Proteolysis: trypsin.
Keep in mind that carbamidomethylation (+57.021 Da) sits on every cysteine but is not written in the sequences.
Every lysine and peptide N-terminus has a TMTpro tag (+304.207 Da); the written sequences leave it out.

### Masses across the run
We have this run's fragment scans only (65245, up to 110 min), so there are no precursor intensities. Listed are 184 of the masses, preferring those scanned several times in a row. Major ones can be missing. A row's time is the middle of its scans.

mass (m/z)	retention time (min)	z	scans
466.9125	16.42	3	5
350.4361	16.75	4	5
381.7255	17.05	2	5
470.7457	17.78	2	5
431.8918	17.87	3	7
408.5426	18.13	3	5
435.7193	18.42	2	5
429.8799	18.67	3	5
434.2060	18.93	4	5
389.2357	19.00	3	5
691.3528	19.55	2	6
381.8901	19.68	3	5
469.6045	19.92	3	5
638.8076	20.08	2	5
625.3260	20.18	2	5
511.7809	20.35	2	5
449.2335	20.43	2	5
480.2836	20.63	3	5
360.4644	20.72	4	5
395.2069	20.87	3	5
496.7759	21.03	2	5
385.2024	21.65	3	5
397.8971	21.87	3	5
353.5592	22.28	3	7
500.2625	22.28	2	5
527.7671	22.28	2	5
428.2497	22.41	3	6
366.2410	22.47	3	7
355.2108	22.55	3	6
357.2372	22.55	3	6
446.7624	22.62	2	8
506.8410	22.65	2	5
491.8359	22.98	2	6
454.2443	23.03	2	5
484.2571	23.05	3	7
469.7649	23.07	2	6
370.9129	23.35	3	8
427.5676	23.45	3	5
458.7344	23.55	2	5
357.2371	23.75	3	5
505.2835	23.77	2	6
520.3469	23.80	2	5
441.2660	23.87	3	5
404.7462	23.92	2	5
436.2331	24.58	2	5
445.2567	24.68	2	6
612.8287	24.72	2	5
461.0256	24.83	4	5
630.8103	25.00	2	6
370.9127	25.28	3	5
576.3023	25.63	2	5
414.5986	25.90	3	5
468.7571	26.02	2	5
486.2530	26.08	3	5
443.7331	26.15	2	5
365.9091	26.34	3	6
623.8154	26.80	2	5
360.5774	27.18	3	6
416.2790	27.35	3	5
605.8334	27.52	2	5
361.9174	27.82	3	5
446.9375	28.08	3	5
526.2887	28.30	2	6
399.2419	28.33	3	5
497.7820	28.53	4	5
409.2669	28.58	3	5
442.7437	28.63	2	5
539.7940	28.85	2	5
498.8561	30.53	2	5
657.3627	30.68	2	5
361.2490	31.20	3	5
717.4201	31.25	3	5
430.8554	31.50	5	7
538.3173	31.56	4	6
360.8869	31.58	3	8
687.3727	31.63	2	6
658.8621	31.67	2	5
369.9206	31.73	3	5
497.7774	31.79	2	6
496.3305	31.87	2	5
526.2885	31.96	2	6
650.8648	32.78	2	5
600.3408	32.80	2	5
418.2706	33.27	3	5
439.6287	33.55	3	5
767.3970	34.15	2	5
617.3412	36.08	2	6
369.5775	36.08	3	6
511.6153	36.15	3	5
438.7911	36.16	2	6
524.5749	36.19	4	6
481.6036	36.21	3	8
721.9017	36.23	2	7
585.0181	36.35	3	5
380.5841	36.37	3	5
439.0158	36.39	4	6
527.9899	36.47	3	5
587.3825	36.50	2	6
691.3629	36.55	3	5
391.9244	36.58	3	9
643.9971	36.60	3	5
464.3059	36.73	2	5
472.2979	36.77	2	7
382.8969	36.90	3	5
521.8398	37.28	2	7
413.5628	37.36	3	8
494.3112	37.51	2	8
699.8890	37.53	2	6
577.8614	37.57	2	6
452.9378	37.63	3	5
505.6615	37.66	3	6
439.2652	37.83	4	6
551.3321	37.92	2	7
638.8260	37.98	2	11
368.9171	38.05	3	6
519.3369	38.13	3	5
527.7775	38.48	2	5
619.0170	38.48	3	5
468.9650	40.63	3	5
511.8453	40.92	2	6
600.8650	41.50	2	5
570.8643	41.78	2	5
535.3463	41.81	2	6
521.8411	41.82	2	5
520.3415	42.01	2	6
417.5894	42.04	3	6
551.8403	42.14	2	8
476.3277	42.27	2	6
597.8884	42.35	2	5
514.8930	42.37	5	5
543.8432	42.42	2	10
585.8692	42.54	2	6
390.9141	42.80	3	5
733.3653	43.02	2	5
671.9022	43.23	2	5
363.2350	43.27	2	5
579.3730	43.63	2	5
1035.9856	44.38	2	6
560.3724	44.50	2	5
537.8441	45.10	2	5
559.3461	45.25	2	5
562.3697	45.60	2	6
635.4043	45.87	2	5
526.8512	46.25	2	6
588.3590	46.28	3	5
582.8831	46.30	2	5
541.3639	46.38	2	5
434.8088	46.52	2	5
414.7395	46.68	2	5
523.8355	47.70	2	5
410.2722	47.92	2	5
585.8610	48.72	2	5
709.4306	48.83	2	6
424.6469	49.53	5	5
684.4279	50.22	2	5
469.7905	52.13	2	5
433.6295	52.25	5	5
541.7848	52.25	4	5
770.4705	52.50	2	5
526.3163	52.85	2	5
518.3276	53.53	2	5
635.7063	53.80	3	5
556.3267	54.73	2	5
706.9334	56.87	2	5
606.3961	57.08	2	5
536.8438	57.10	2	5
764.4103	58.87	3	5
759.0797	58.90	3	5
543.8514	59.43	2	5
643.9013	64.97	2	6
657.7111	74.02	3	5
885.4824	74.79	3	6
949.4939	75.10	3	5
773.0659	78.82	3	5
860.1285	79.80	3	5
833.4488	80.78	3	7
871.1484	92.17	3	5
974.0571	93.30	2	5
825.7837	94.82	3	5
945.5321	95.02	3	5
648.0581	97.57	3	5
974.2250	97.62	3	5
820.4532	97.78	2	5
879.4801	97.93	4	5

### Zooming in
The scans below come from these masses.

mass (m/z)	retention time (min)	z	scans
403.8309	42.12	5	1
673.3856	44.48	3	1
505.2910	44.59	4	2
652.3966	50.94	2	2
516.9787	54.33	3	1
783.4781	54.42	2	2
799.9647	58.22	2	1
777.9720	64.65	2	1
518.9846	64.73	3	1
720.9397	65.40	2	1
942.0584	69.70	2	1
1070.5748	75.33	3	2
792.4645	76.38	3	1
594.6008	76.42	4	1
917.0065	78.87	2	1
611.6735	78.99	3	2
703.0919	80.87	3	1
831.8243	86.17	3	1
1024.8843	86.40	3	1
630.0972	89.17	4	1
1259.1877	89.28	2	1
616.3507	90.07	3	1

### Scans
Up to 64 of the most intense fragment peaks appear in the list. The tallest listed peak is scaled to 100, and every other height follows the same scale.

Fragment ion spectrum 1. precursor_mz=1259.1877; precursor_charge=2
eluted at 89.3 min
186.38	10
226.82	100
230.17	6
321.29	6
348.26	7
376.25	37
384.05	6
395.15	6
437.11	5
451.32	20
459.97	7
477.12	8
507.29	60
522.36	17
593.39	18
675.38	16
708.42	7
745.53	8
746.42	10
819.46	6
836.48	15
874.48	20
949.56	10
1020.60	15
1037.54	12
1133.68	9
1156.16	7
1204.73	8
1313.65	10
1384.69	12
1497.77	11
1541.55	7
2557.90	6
Sequence: AMPAAQYFEAIALQDAAK
ID confidence: confident, 99%
What each peak is: 348.26 (a(1)), 376.25 (b(1)), 451.32 (y(1)), 507.29 (b(2)), 522.36 (y(2)), 593.39 (y(3)), 675.38 (b(4)), 708.42 (y(4)), 746.42 (b(5)), 836.48 (y(5)), 874.48 (b(6)), 949.56 (y(6)), 1020.60 (y(7)), 1037.54 (b(7)), 1133.68 (y(8)), 1204.73 (y(9)), 1313.65 (b(9)), 1384.69 (b(10)), 1497.77 (b(11))

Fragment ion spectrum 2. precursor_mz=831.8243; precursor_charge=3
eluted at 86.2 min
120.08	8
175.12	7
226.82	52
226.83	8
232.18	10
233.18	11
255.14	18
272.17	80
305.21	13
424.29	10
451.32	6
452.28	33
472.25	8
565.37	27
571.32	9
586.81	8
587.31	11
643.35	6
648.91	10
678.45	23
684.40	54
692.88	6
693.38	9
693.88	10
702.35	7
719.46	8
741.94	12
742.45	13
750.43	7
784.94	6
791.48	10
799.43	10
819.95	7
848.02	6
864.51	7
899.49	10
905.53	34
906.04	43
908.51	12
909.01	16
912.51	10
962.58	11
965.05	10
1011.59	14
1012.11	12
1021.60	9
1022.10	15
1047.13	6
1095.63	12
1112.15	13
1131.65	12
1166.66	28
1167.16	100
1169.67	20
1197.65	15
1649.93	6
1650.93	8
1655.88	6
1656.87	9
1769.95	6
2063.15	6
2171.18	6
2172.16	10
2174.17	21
Sequence: FILGEKGEVLDIVAEPR
ID confidence: confident, 99%
What each peak is: 120.08 (Imm-F), 175.12 (y(1)), 255.14 (y(2)-NH3), 272.17 (y(2)), 305.21 (intact tag), 424.29 (a(1)), 452.28 (b(1)), 472.25 (y(4)), 565.37 (b(2)), 571.32 (y(5)), 648.91 (b(6)(2+)), 678.45 (b(3)), 684.40 (y(6)), 741.94 (b(8)(2+)), 742.45 (b(8)(2+) isotope), 791.48 (b(9)(2+)), 799.43 (y(7)), 848.02 (b(10)(2+)), 864.51 (b(5)), 905.53 (b(11)(2+)), 906.04 (b(11)(2+) isotope), 908.51 (y(14)(2+)), 909.01 (y(14)(2+) isotope), 912.51 (y(8)), 965.05 (y(15)(2+)), 1011.59 (y(9)), 1021.60 (y(16)(2+)), 1022.10 (y(16)(2+) isotope), 1047.13 (b(14)(2+)), 1197.65 (y(11))

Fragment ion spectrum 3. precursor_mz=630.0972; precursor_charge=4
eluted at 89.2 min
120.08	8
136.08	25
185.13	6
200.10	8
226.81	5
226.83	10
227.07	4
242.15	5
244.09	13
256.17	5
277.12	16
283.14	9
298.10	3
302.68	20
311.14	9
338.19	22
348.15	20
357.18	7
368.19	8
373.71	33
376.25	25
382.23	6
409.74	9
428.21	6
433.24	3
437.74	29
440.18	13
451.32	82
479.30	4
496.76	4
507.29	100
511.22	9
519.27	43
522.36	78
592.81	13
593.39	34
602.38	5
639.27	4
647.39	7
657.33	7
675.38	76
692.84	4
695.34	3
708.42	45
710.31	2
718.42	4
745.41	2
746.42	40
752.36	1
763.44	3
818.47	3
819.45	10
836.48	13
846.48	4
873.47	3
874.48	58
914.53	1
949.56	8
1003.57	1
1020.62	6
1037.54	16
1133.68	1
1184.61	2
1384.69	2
The same neutral mass as scan 1, in a different charge state and at about the same time. Shared peaks include that scan's b(10), y(1), y(2), y(3), y(4), y(5), y(6) and y(8).
Sequence: AMPAAQYFEAIALQDAAK
ID confidence: confident, 99%
What each peak is: 120.08 (Imm-F), 136.08 (Imm-Y), 185.13 (internal AI), 200.10 (internal AQ), 242.15 (internal LQ), 244.09 (internal QD), 256.17 (internal AIA), 277.12 (internal FE), 283.14 (internal YF-CO), 311.14 (internal YF), 348.15 (internal FEA), 357.18 (internal LQD), 368.19 (internal PAAQ), 376.25 (b(1)), 409.74 (y(5)-H2O(2+)), 428.21 (internal ALQD), 440.18 (internal YFE), 451.32 (y(1)), 479.30 (a(2)), 507.29 (b(2)), 511.22 (internal YFEA), 522.36 (y(2)), 593.39 (y(3)), 647.39 (a(4)), 675.38 (b(4)), 708.42 (y(4)), 718.42 (a(5)), 746.42 (b(5)), 818.47 (y(5)-H2O), 819.45 (y(5)-NH3), 836.48 (y(5)), 846.48 (a(6)), 874.48 (b(6)), 949.56 (y(6)), 1003.57 (y(7)-NH3), 1037.54 (b(7)), 1133.68 (y(8)), 1184.61 (b(8)), 1384.69 (b(10))

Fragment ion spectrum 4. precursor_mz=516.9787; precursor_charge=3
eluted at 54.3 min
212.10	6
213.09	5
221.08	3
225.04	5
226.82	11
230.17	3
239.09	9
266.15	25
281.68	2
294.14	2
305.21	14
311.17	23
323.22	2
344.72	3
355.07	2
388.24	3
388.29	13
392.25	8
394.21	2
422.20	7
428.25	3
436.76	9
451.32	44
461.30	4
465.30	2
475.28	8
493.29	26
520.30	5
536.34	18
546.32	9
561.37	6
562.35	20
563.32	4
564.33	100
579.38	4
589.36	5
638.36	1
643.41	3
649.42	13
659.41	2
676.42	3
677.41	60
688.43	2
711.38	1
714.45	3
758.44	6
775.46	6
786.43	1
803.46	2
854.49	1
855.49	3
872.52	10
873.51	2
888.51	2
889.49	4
Sequence: STALPN[Ammonia-loss]VQK
ID confidence: tentative, 40%
Close rivals: STALPNVQ[Ammonia-loss]K, doubtful, 20%
What each peak is (first sequence): 281.68 (y(2)-NH3(2+)), 294.14 (internal PN[Ammonia-loss]V), 305.21 (intact tag), 388.24 (y(4)(2+)), 392.25 (b(1)), 422.20 (internal PN[Ammonia-loss]VQ), 428.25 (y(5)-NH3(2+)), 436.76 (y(5)(2+)), 451.32 (y(1)), 465.30 (a(2)), 475.28 (b(2)-H2O), 493.29 (b(2)), 520.30 (y(7)-NH3(2+)), 536.34 (a(3)), 546.32 (b(3)-H2O), 561.37 (y(2)-H2O), 562.35 (y(2)-NH3), 564.33 (b(3)), 579.38 (y(2)), 649.42 (a(4)), 659.41 (b(4)-H2O), 677.41 (b(4)), 758.44 (y(4)-NH3), 775.46 (y(4)), 855.49 (y(5)-NH3), 872.52 (y(5))

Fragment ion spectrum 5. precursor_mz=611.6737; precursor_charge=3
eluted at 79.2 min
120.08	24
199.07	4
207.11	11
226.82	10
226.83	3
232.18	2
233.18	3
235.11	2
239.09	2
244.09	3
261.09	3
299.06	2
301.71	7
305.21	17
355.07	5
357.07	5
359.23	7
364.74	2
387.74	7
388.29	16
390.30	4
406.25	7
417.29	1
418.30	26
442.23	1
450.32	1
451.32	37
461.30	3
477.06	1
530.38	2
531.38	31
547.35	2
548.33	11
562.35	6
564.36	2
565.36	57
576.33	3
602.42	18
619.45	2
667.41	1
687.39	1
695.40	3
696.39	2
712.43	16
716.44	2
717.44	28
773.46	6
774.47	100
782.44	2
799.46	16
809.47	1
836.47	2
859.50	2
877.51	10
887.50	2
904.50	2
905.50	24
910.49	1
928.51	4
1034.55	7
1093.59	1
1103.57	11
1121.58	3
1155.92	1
Sequence: LLADGMESFNK
ID confidence: confident, 99%
What each peak is: 120.08 (Imm-F), 207.11 (internal SF-CO), 235.11 (internal SF), 244.09 (internal ADG), 261.09 (internal ME), 305.21 (intact tag), 390.30 (a(1)), 418.30 (b(1)), 451.32 (y(1)), 531.38 (b(2)), 547.35 (y(2)-H2O), 548.33 (y(2)-NH3), 565.36 (y(2)), 602.42 (b(3)), 695.40 (y(3)-NH3), 712.43 (y(3)), 717.44 (b(4)), 774.47 (b(5)), 782.44 (y(4)-NH3), 799.46 (y(4)), 877.51 (a(6)), 887.50 (b(6)-H2O), 905.50 (b(6)), 910.49 (y(5)-H2O), 928.51 (y(5)), 1034.55 (b(7)), 1093.59 (a(8)), 1103.57 (b(8)-H2O), 1121.58 (b(8))

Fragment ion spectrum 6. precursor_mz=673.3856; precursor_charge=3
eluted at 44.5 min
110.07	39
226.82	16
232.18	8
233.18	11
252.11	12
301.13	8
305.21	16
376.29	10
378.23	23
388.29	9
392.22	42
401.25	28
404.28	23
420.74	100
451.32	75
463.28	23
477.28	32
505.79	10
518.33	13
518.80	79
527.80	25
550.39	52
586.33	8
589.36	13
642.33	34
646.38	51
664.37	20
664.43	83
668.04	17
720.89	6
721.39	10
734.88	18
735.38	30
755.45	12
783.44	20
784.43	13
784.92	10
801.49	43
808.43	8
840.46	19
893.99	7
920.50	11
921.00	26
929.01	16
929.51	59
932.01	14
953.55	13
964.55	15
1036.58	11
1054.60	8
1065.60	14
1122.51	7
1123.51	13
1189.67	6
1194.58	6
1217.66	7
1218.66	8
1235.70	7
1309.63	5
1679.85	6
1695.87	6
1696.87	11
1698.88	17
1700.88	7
Sequence: VNAGHGLTYHNVK
ID confidence: confident, 99%
What each peak is: 110.07 (Imm-H), 252.11 (internal HN), 301.13 (internal YH), 305.21 (intact tag), 376.29 (a(1)), 392.22 (b(5)(2+)), 401.25 (y(4)(2+)), 404.28 (b(1)), 420.74 (b(6)(2+)), 451.32 (y(1)), 477.28 (b(7)(2+)), 518.33 (b(2)), 518.80 (b(8)-H2O(2+)), 527.80 (b(8)(2+)), 550.39 (y(2)), 589.36 (b(3)), 646.38 (b(4)), 664.43 (y(3)), 734.88 (b(11)(2+)), 735.38 (b(11)(2+) isotope), 755.45 (a(5)), 783.44 (b(5)), 801.49 (y(4)), 840.46 (b(6)), 953.55 (b(7)), 964.55 (y(5)), 1036.58 (b(8)-H2O), 1054.60 (b(8)), 1065.60 (y(6)), 1189.67 (a(9)), 1217.66 (b(9)), 1218.66 (b(9) isotope), 1235.70 (y(8))

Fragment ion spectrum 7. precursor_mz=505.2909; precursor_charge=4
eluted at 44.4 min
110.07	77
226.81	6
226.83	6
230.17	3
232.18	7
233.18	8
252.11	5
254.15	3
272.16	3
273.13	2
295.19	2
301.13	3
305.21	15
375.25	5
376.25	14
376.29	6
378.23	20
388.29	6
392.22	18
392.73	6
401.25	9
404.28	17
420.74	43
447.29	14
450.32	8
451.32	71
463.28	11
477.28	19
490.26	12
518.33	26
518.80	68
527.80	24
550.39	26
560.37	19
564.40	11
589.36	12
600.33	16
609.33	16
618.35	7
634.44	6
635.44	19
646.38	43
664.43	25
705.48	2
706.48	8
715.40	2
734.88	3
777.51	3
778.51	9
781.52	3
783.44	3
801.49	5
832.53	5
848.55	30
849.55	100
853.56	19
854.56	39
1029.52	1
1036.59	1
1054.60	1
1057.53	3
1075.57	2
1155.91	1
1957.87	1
Same neutral mass as scan 6, in a different charge state and at about the same time. Recurring here: scan 6's b(8), b(8)(2+), b(11)(2+), y(1), y(2), y(3), y(4) and y(4)(2+).
Sequence: VNAGHGLTYHNVK
ID confidence: confident, 99%
What each peak is: 110.07 (Imm-H), 252.11 (internal HN), 254.15 (internal GLT-H2O), 272.16 (internal GLT), 273.13 (internal YH-CO), 301.13 (internal YH), 305.21 (intact tag), 376.29 (a(1)), 392.22 (b(5)(2+)), 392.73 (y(4)-NH3(2+)), 401.25 (y(4)(2+)), 404.28 (b(1)), 420.74 (b(6)(2+)), 451.32 (y(1)), 477.28 (b(7)(2+)), 490.26 (b(11)(3+)), 518.33 (b(2)), 518.80 (b(8)-H2O(2+)), 527.80 (b(8)(2+)), 550.39 (y(2)), 589.36 (b(3)), 600.33 (b(9)-H2O(2+)), 609.33 (b(9)(2+)), 618.35 (y(8)(2+)), 646.38 (b(4)), 664.43 (y(3)), 715.40 (y(10)(2+)), 734.88 (b(11)(2+)), 783.44 (b(5)), 801.49 (y(4)), 1036.59 (b(8)-H2O), 1054.60 (b(8))

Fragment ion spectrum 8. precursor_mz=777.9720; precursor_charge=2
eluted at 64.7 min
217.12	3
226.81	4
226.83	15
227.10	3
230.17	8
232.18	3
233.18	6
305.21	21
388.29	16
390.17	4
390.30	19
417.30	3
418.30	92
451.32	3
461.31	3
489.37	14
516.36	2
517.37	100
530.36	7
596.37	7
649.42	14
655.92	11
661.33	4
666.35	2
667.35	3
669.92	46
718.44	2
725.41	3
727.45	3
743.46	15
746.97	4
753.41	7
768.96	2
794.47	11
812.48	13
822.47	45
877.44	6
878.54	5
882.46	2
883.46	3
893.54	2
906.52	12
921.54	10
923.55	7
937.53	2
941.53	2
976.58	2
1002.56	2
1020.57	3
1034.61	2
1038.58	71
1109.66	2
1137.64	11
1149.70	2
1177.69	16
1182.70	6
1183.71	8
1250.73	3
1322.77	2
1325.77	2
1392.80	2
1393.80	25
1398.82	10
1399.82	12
Sequence: LVPEYKPT
ID confidence: confident, 99%
What each peak is: 217.12 (y(2)), 227.10 (internal PE), 305.21 (intact tag), 390.17 (internal PEY), 390.30 (a(1)), 418.30 (b(1)), 489.37 (a(2)), 517.37 (b(2)), 530.36 (internal KP), 596.37 (internal YK), 649.42 (y(3)), 669.92 (b(6)(2+)), 718.44 (b(7)(2+)), 725.41 (internal EYK), 743.46 (b(4)), 768.96 (p-H2O(2+)), 794.47 (y(4)-H2O), 812.48 (y(4)), 822.47 (internal PEYK), 906.52 (b(5)), 941.53 (y(5)), 1020.57 (y(6)-H2O), 1038.58 (y(6)), 1137.64 (y(7))

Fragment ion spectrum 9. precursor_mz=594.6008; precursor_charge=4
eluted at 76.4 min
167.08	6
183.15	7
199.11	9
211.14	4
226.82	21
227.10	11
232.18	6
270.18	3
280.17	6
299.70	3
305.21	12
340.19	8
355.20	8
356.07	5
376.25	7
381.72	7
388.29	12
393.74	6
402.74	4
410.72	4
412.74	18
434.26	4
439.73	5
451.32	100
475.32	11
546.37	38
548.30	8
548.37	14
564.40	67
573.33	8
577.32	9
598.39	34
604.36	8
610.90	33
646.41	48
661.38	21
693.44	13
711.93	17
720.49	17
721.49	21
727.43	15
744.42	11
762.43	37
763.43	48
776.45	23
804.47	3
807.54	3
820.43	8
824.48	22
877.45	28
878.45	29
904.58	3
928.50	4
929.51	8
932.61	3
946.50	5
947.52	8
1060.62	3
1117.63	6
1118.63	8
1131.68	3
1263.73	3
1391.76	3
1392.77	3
Sequence: AVALKEAMEPEFK
ID confidence: confident, 99%
What each peak is: 299.70 (y(2)(2+)), 305.21 (intact tag), 376.25 (b(1)), 412.74 (y(4)(2+)), 451.32 (y(1)), 475.32 (b(2)), 598.39 (y(2)), 610.90 (b(6)(2+)), 646.41 (b(7)(2+)), 711.93 (b(8)(2+)), 727.43 (y(3)), 776.45 (b(9)(2+)), 824.48 (y(4))

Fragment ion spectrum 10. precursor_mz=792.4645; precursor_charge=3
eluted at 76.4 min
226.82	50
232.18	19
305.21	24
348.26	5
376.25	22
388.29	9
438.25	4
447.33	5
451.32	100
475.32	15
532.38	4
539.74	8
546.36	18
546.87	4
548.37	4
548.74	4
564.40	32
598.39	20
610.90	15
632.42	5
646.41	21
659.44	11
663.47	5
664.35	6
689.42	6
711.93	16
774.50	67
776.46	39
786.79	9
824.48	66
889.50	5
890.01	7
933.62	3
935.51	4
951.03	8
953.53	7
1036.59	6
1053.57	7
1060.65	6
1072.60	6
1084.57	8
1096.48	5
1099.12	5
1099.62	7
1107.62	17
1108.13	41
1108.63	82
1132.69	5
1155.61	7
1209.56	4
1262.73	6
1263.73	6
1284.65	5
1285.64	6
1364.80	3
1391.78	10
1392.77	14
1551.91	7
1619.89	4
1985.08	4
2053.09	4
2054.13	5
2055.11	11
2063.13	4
The same neutral mass as scan 9, in a different charge state and at about the same time. The peaks in common include scan 9's b(2), b(6)(2+), b(7)(2+), b(8)(2+), b(9)(2+), y(1), y(2) and y(4).
Sequence: AVALKEAMEPEFK
ID confidence: confident, 99%
What each peak is: 305.21 (intact tag), 348.26 (a(1)), 376.25 (b(1)), 447.33 (a(2)), 451.32 (y(1)), 475.32 (b(2)), 546.36 (b(3)), 598.39 (y(2)), 610.90 (b(6)(2+)), 646.41 (b(7)(2+)), 659.44 (b(4)), 711.93 (b(8)(2+)), 776.46 (b(9)(2+)), 786.79 (p-NH3(3+)), 824.48 (y(4)), 889.50 (b(11)(2+)), 890.01 (b(11)(2+) isotope), 935.51 (y(5)-H2O), 951.03 (y(11)(2+)), 953.53 (y(5)), 1084.57 (y(6)), 1155.61 (y(7)), 1284.65 (y(8)), 1285.64 (y(8) isotope), 1551.91 (b(9))

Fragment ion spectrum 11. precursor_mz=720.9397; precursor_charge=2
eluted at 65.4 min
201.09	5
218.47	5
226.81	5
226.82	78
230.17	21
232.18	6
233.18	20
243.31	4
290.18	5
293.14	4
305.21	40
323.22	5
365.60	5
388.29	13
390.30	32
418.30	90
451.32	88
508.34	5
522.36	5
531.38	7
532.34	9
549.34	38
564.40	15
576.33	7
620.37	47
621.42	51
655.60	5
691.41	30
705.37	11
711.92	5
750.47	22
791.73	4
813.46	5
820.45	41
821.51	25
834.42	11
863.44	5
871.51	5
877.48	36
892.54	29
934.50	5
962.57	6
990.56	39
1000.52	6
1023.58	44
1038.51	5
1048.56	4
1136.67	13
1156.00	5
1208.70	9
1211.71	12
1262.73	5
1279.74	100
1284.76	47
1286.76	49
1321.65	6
Sequence: IMAAEGIK
ID confidence: confident, 99%
What each peak is: 201.09 (internal AE), 305.21 (intact tag), 390.30 (a(1)), 418.30 (b(1)), 451.32 (y(1)), 549.34 (b(2)), 564.40 (y(2)), 620.37 (b(3)), 621.42 (y(3)), 691.41 (b(4)), 750.47 (y(4)), 820.45 (b(5)), 821.51 (y(5)), 877.48 (b(6)), 892.54 (y(6)), 990.56 (b(7)), 1023.58 (y(7))

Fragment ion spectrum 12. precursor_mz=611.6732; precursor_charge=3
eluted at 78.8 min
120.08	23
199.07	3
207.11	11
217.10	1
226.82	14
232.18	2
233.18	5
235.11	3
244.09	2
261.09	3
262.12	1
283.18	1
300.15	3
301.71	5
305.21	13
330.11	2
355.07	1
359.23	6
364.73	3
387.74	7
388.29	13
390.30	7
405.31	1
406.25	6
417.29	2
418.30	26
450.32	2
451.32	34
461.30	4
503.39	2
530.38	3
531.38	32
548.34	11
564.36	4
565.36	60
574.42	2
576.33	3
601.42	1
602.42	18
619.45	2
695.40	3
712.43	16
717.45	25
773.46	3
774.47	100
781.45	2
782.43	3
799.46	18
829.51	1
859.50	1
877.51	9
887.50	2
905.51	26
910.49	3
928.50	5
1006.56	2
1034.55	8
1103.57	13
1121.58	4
Same precursor as scan 5 and at about the same time. Recurring here: that scan's b(6), b(7), b(8), y(1), y(2), y(3), y(4) and y(5).
Sequence: LLADGMESFNK
ID confidence: confident, 99%
What each peak is: 120.08 (Imm-F), 207.11 (internal SF-CO), 217.10 (internal SF-H2O), 235.11 (internal SF), 244.09 (internal ADG), 261.09 (internal ME), 262.12 (internal FN), 283.18 (y(2)(2+)), 300.15 (internal LAD), 305.21 (intact tag), 390.30 (a(1)), 418.30 (b(1)), 451.32 (y(1)), 503.39 (a(2)), 531.38 (b(2)), 548.34 (y(2)-NH3), 565.36 (y(2)), 574.42 (a(3)), 602.42 (b(3)), 695.40 (y(3)-NH3), 712.43 (y(3)), 717.45 (b(4)), 774.47 (b(5)), 781.45 (y(4)-H2O), 782.43 (y(4)-NH3), 799.46 (y(4)), 877.51 (a(6)), 887.50 (b(6)-H2O), 905.51 (b(6)), 910.49 (y(5)-H2O), 928.50 (y(5)), 1006.56 (a(7)), 1034.55 (b(7)), 1103.57 (b(8)-H2O), 1121.58 (b(8))

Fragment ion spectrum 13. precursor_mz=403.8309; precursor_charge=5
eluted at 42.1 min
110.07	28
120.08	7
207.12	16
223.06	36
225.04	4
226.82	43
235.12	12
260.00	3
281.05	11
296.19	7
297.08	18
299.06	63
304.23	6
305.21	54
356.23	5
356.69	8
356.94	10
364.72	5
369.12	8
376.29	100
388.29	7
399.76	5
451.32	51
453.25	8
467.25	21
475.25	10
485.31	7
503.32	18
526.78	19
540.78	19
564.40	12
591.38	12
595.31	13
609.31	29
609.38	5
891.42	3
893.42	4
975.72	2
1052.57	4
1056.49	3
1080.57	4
Sequence: TRPCNFHPHLK
ID confidence: confident, 98%
What each peak is: 110.07 (Imm-H), 120.08 (Imm-F), 305.21 (intact tag), 399.76 (y(4)(2+)), 451.32 (y(1)), 467.25 (b(5)(2+)), 540.78 (b(6)(2+)), 564.40 (y(2)), 609.31 (b(7)(2+)), 1052.57 (a(6)), 1080.57 (b(6))

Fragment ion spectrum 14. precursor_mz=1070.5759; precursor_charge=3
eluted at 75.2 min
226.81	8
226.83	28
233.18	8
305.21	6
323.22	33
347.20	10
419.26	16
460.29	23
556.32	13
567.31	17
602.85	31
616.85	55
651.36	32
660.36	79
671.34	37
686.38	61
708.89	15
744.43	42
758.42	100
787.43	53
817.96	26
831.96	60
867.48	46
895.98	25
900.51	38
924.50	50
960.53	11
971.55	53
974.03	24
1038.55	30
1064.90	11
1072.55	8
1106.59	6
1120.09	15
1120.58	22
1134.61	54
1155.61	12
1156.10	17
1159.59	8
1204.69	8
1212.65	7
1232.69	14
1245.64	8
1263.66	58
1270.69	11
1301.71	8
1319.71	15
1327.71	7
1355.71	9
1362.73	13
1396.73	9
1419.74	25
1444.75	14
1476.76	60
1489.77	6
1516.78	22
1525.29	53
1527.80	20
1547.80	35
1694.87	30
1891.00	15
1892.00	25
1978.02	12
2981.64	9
Sequence: unassigned

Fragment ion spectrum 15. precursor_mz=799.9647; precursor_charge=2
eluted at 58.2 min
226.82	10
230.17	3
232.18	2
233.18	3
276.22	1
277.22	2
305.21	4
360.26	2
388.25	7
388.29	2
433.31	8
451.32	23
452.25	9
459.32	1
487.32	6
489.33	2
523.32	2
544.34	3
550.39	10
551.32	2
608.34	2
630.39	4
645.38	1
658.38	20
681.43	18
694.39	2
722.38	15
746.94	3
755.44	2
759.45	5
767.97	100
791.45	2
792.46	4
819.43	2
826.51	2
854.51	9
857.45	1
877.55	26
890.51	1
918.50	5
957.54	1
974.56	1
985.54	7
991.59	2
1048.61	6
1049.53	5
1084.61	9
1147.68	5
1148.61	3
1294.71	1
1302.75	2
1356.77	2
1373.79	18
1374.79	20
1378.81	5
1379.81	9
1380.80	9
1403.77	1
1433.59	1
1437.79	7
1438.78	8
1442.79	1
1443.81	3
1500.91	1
Sequence: M[Oxidation]VGNPVMVK
ID confidence: confident, 99%
What each peak is: 305.21 (intact tag), 433.31 (y(1)-H2O), 451.32 (y(1)), 452.25 (b(1)), 487.32 (b(2)-CH4SO), 523.32 (a(2)), 544.34 (b(3)-CH4SO), 550.39 (y(2)), 551.32 (b(2)), 608.34 (b(3)), 658.38 (b(4)-CH4SO), 681.43 (y(3)), 694.39 (a(4)), 722.38 (b(4)), 755.44 (b(5)-CH4SO), 767.97 (p-CH4SO(2+)), 791.45 (p-NH3(2+)), 819.43 (b(5)), 854.51 (b(6)-CH4SO), 877.55 (y(5)), 890.51 (a(6)), 918.50 (b(6)), 974.56 (y(6)-NH3), 985.54 (b(7)-CH4SO), 991.59 (y(6)), 1048.61 (y(7)), 1084.61 (b(8)-CH4SO), 1147.68 (y(8)), 1148.61 (b(8))

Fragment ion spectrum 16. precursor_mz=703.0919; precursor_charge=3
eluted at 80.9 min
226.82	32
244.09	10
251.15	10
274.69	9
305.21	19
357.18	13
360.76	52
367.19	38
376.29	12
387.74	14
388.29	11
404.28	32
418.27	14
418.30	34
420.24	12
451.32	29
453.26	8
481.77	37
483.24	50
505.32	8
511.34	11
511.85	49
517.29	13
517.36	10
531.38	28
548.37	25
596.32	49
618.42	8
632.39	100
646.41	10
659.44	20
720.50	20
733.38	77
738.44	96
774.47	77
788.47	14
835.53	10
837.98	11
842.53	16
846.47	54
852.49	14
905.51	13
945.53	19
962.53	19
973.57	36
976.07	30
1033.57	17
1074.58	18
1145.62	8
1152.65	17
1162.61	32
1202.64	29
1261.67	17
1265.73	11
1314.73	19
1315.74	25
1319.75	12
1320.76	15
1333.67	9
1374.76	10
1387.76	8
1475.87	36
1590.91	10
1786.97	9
Sequence: VLDPLLTTDDLRK
ID confidence: confident, 99%
What each peak is: 305.21 (intact tag), 360.76 (y(3)(2+)), 376.29 (a(1)), 404.28 (b(1)), 418.27 (y(4)(2+)), 451.32 (y(1)), 517.36 (b(2)), 632.39 (b(3)), 720.50 (y(3)), 738.44 (y(10)(2+)), 835.53 (y(4)), 842.53 (b(5)), 852.49 (y(12)(2+)), 1152.65 (y(7)), 1265.73 (y(8)), 1387.76 (b(10)), 1475.87 (y(10)), 1590.91 (y(11))
Likely interfering peptide: ILQDMGAEVIHLGHNR, 3+, precursor 703.05. Ions: 483.24 (y(4)), 531.38 (b(2)), 596.32 (y(5)), 659.44 (b(3)), 733.38 (y(6)), 774.47 (b(4)), 846.47 (y(7)), 905.51 (b(5)), 945.53 (y(8)), 962.53 (b(6)), 1033.57 (b(7)), 1074.58 (y(9)), 1145.62 (y(10)), 1162.61 (b(8)), 1202.64 (y(11)), 1261.67 (b(9)), 1333.67 (y(12)), 1374.76 (b(10))

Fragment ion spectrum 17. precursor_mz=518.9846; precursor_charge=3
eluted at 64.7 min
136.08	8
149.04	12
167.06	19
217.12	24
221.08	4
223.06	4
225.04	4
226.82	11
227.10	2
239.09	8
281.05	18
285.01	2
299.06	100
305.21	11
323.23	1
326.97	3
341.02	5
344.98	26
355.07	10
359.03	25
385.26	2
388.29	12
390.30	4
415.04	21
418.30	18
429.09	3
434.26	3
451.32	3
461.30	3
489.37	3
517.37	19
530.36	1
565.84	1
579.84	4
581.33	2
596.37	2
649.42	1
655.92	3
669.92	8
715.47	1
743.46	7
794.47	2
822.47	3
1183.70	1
Same neutral mass as scan 8, at another charge and at about the same time. Shared peaks include scan 8's b(1), b(2), b(4), b(6)(2+), y(2) and y(3).
Sequence: LVPEYKPT
ID confidence: confident, 98%
What each peak is: 136.08 (Imm-Y), 217.12 (y(2)), 305.21 (intact tag), 390.30 (a(1)), 418.30 (b(1)), 489.37 (a(2)), 517.37 (b(2)), 649.42 (y(3)), 669.92 (b(6)(2+)), 715.47 (a(4)), 743.46 (b(4)), 794.47 (y(4)-H2O), 822.47 (internal PEYK)

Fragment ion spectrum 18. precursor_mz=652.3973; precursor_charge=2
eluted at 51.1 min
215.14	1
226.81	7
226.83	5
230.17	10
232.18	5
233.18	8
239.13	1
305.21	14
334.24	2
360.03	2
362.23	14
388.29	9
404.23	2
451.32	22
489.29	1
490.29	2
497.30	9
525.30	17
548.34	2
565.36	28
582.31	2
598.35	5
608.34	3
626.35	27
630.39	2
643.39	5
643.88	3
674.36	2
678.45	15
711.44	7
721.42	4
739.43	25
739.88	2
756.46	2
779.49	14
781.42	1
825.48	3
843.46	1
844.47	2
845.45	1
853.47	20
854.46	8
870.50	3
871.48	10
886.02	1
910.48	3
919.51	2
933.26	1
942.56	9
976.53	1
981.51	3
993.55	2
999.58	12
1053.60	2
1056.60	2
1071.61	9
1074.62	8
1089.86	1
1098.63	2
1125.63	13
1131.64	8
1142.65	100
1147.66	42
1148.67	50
Sequence: GYGSALK
ID confidence: doubtful, 30%
What each peak is: 305.21 (intact tag), 334.24 (a(1)), 362.23 (b(1)), 451.32 (y(1)), 497.30 (a(2)), 525.30 (b(2)), 582.31 (b(3)), 643.39 (p-H2O(2+)), 643.88 (p-NH3(2+)), 779.49 (y(5)), 825.48 (a(6)), 853.47 (b(6)), 942.56 (y(6))

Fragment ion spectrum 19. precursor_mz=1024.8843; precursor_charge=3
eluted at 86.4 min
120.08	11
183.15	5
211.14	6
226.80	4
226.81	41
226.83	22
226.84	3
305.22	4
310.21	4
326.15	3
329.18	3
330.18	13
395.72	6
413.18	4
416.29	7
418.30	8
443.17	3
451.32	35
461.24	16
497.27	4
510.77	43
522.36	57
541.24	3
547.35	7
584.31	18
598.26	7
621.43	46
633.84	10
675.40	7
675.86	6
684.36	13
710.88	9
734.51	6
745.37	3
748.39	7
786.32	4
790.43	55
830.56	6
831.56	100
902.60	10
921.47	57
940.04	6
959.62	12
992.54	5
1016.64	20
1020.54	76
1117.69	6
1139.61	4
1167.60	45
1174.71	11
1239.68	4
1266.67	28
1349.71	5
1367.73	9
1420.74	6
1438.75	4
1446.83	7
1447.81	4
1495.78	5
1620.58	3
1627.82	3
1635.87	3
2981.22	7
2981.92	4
Sequence: LEGADMVFVTAGMGGGTGTGGAPIVAK
ID confidence: confident, 99%
What each peak is: 120.08 (Imm-F), 183.15 (internal PI-CO), 211.14 (internal PI), 305.22 (intact tag), 310.21 (internal PIV), 329.18 (internal VTAG), 416.29 (y(5)(2+)), 418.30 (b(1)), 451.32 (y(1)), 522.36 (y(2)), 547.35 (b(2)), 621.43 (y(3)), 675.40 (b(4)), 734.51 (y(4)), 790.43 (b(5)), 831.56 (y(5)), 902.60 (y(6)), 921.47 (b(6)), 959.62 (y(7)), 992.54 (a(7)), 1016.64 (y(8)), 1020.54 (b(7)), 1117.69 (y(9)), 1139.61 (a(8)), 1167.60 (b(8)), 1174.71 (y(10)), 1266.67 (b(9)), 1349.71 (b(10)-H2O), 1367.73 (b(10)), 1420.74 (b(11)-H2O), 1438.75 (b(11)), 1446.83 (y(14)), 1495.78 (b(12))

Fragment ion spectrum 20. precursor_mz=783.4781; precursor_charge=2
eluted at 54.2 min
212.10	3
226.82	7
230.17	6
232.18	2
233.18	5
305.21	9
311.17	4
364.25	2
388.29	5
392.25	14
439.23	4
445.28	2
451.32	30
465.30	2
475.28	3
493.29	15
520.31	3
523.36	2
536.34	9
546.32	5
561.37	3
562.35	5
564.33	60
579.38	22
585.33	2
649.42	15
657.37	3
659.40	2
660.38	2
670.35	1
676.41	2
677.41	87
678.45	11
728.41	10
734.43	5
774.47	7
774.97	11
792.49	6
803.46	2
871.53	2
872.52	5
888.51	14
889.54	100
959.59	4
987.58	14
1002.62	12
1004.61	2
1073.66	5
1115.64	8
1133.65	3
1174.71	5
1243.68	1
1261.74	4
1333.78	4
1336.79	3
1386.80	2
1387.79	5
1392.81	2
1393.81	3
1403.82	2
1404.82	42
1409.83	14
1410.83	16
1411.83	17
Sequence: STALPNVQK
ID confidence: confident, 99%
What each peak is: 212.10 (internal PN), 305.21 (intact tag), 311.17 (internal PNV), 364.25 (a(1)), 392.25 (b(1)), 439.23 (internal PNVQ), 445.28 (y(5)(2+)), 451.32 (y(1)), 465.30 (a(2)), 475.28 (b(2)-H2O), 493.29 (b(2)), 536.34 (a(3)), 546.32 (b(3)-H2O), 561.37 (y(2)-H2O), 562.35 (y(2)-NH3), 564.33 (b(3)), 579.38 (y(2)), 649.42 (a(4)), 659.40 (b(4)-H2O), 677.41 (b(4)), 678.45 (y(3)), 774.47 (b(5)), 774.97 (p-NH3(2+)), 792.49 (y(4)), 872.52 (y(5)-NH3), 888.51 (b(6)), 889.54 (y(5)), 959.59 (a(7)), 987.58 (b(7)), 1002.62 (y(6)), 1073.66 (y(7)), 1115.64 (b(8)), 1174.71 (y(8))

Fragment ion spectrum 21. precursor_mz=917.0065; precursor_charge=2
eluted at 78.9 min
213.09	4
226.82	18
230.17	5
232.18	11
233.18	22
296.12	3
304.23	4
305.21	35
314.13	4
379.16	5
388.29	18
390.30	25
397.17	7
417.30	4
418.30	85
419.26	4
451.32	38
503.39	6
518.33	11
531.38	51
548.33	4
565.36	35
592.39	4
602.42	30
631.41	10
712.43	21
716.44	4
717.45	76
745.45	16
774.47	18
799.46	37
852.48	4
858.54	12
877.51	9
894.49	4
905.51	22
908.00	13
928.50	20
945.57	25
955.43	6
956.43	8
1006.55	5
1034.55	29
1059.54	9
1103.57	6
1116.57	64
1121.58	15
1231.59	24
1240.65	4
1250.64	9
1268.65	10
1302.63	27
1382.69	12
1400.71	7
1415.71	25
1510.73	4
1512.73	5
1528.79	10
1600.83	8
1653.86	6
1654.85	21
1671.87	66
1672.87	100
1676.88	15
The same neutral mass as scan 12, at another charge and at about the same time. Shared peaks include scan 12's b(6), b(7), b(8), y(1), y(2), y(3), y(4) and y(5).
Sequence: LLADGMESFNK
ID confidence: confident, 99%
What each peak is: 305.21 (intact tag), 390.30 (a(1)), 418.30 (b(1)), 451.32 (y(1)), 503.39 (a(2)), 531.38 (b(2)), 548.33 (y(2)-NH3), 565.36 (y(2)), 602.42 (b(3)), 712.43 (y(3)), 717.45 (b(4)), 774.47 (b(5)), 799.46 (y(4)), 877.51 (a(6)), 905.51 (b(6)), 908.00 (p-H2O(2+)), 928.50 (y(5)), 1006.55 (a(7)), 1034.55 (b(7)), 1059.54 (y(6)), 1103.57 (b(8)-H2O), 1116.57 (y(7)), 1121.58 (b(8)), 1231.59 (y(8)), 1240.65 (a(9)), 1250.64 (b(9)-H2O), 1268.65 (b(9)), 1302.63 (y(9)), 1382.69 (b(10)), 1415.71 (y(10))

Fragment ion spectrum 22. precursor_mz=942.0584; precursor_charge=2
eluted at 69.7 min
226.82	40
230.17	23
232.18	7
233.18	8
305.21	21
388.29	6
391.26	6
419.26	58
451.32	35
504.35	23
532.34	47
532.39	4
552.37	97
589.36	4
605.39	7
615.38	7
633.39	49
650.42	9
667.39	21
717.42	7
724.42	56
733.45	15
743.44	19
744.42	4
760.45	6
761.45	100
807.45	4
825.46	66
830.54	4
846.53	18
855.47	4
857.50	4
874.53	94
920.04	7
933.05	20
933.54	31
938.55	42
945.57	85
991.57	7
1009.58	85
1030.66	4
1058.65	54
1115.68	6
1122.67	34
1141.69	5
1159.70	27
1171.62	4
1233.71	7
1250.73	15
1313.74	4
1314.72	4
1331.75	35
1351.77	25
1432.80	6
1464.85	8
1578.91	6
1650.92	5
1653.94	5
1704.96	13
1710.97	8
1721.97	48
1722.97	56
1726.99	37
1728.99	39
Sequence: NLTQIALTGDTK
ID confidence: confident, 99%
What each peak is: 305.21 (intact tag), 391.26 (a(1)), 419.26 (b(1)), 451.32 (y(1)), 504.35 (a(2)), 532.34 (b(2)), 552.37 (y(2)), 605.39 (a(3)), 615.38 (b(3)-H2O), 633.39 (b(3)), 667.39 (y(3)), 724.42 (y(4)), 733.45 (a(4)), 743.44 (b(4)-H2O), 744.42 (b(4)-NH3), 761.45 (b(4)), 807.45 (y(5)-H2O), 825.46 (y(5)), 846.53 (a(5)), 857.50 (b(5)-NH3), 874.53 (b(5)), 933.05 (p-H2O(2+)), 933.54 (p-NH3(2+)), 938.55 (y(6)), 945.57 (b(6)), 991.57 (y(7)-H2O), 1009.58 (y(7)), 1030.66 (a(7)), 1058.65 (b(7)), 1122.67 (y(8)), 1141.69 (b(8)-H2O), 1159.70 (b(8)), 1250.73 (y(9)), 1313.74 (b(10)-H2O), 1314.72 (b(10)-NH3), 1331.75 (b(10)), 1351.77 (y(10)), 1432.80 (b(11)), 1464.85 (y(11))

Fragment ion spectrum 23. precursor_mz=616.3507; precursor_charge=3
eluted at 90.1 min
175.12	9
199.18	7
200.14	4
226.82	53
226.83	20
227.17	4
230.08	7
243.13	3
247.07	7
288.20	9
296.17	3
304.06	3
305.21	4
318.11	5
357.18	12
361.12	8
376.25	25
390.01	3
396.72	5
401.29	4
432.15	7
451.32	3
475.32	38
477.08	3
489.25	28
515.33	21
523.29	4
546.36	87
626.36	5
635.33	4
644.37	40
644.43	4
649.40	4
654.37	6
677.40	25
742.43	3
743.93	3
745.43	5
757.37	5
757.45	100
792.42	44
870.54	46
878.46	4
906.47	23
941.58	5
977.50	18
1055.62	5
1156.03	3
Sequence: AVAMDNAILENILR
ID confidence: confident, 99%
What each peak is: 175.12 (y(1)), 199.18 (internal IL-CO), 227.17 (internal IL), 230.08 (internal DN), 243.13 (internal LE), 247.07 (internal MD), 288.20 (y(2)), 305.21 (intact tag), 318.11 (internal AMD), 357.18 (internal LEN), 361.12 (internal MDN), 376.25 (b(1)), 401.29 (y(3)), 432.15 (internal AMDN), 475.32 (b(2)), 515.33 (y(4)), 546.36 (b(3)), 626.36 (y(5)-H2O), 644.37 (y(5)), 649.40 (a(4)), 677.40 (b(4)), 757.45 (y(6)), 792.42 (b(5)), 870.54 (y(7)), 906.47 (b(6)), 941.58 (y(8)), 977.50 (b(7)), 1055.62 (y(9))

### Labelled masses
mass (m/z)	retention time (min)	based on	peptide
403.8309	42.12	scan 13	TRPCNFHPHLK
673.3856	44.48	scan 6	VNAGHGLTYHNVK
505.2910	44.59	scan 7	VNAGHGLTYHNVK
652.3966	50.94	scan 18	GYGSALK (only a guess)
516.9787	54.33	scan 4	STALPN[Ammonia-loss]VQK (only a guess)
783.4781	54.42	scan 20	STALPNVQK
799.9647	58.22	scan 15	M[Oxidation]VGNPVMVK
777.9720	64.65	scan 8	LVPEYKPT
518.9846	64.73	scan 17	LVPEYKPT
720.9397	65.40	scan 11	IMAAEGIK
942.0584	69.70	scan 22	NLTQIALTGDTK
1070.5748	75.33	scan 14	unlabelled
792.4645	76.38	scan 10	AVALKEAMEPEFK
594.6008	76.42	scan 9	AVALKEAMEPEFK
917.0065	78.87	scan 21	LLADGMESFNK
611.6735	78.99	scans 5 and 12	LLADGMESFNK
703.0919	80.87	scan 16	VLDPLLTTDDLRK
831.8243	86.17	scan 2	FILGEKGEVLDIVAEPR
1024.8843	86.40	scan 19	LEGADMVFVTAGMGGGTGTGGAPIVAK
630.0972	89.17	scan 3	AMPAAQYFEAIALQDAAK
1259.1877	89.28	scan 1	AMPAAQYFEAIALQDAAK
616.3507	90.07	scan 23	AVAMDNAILENILR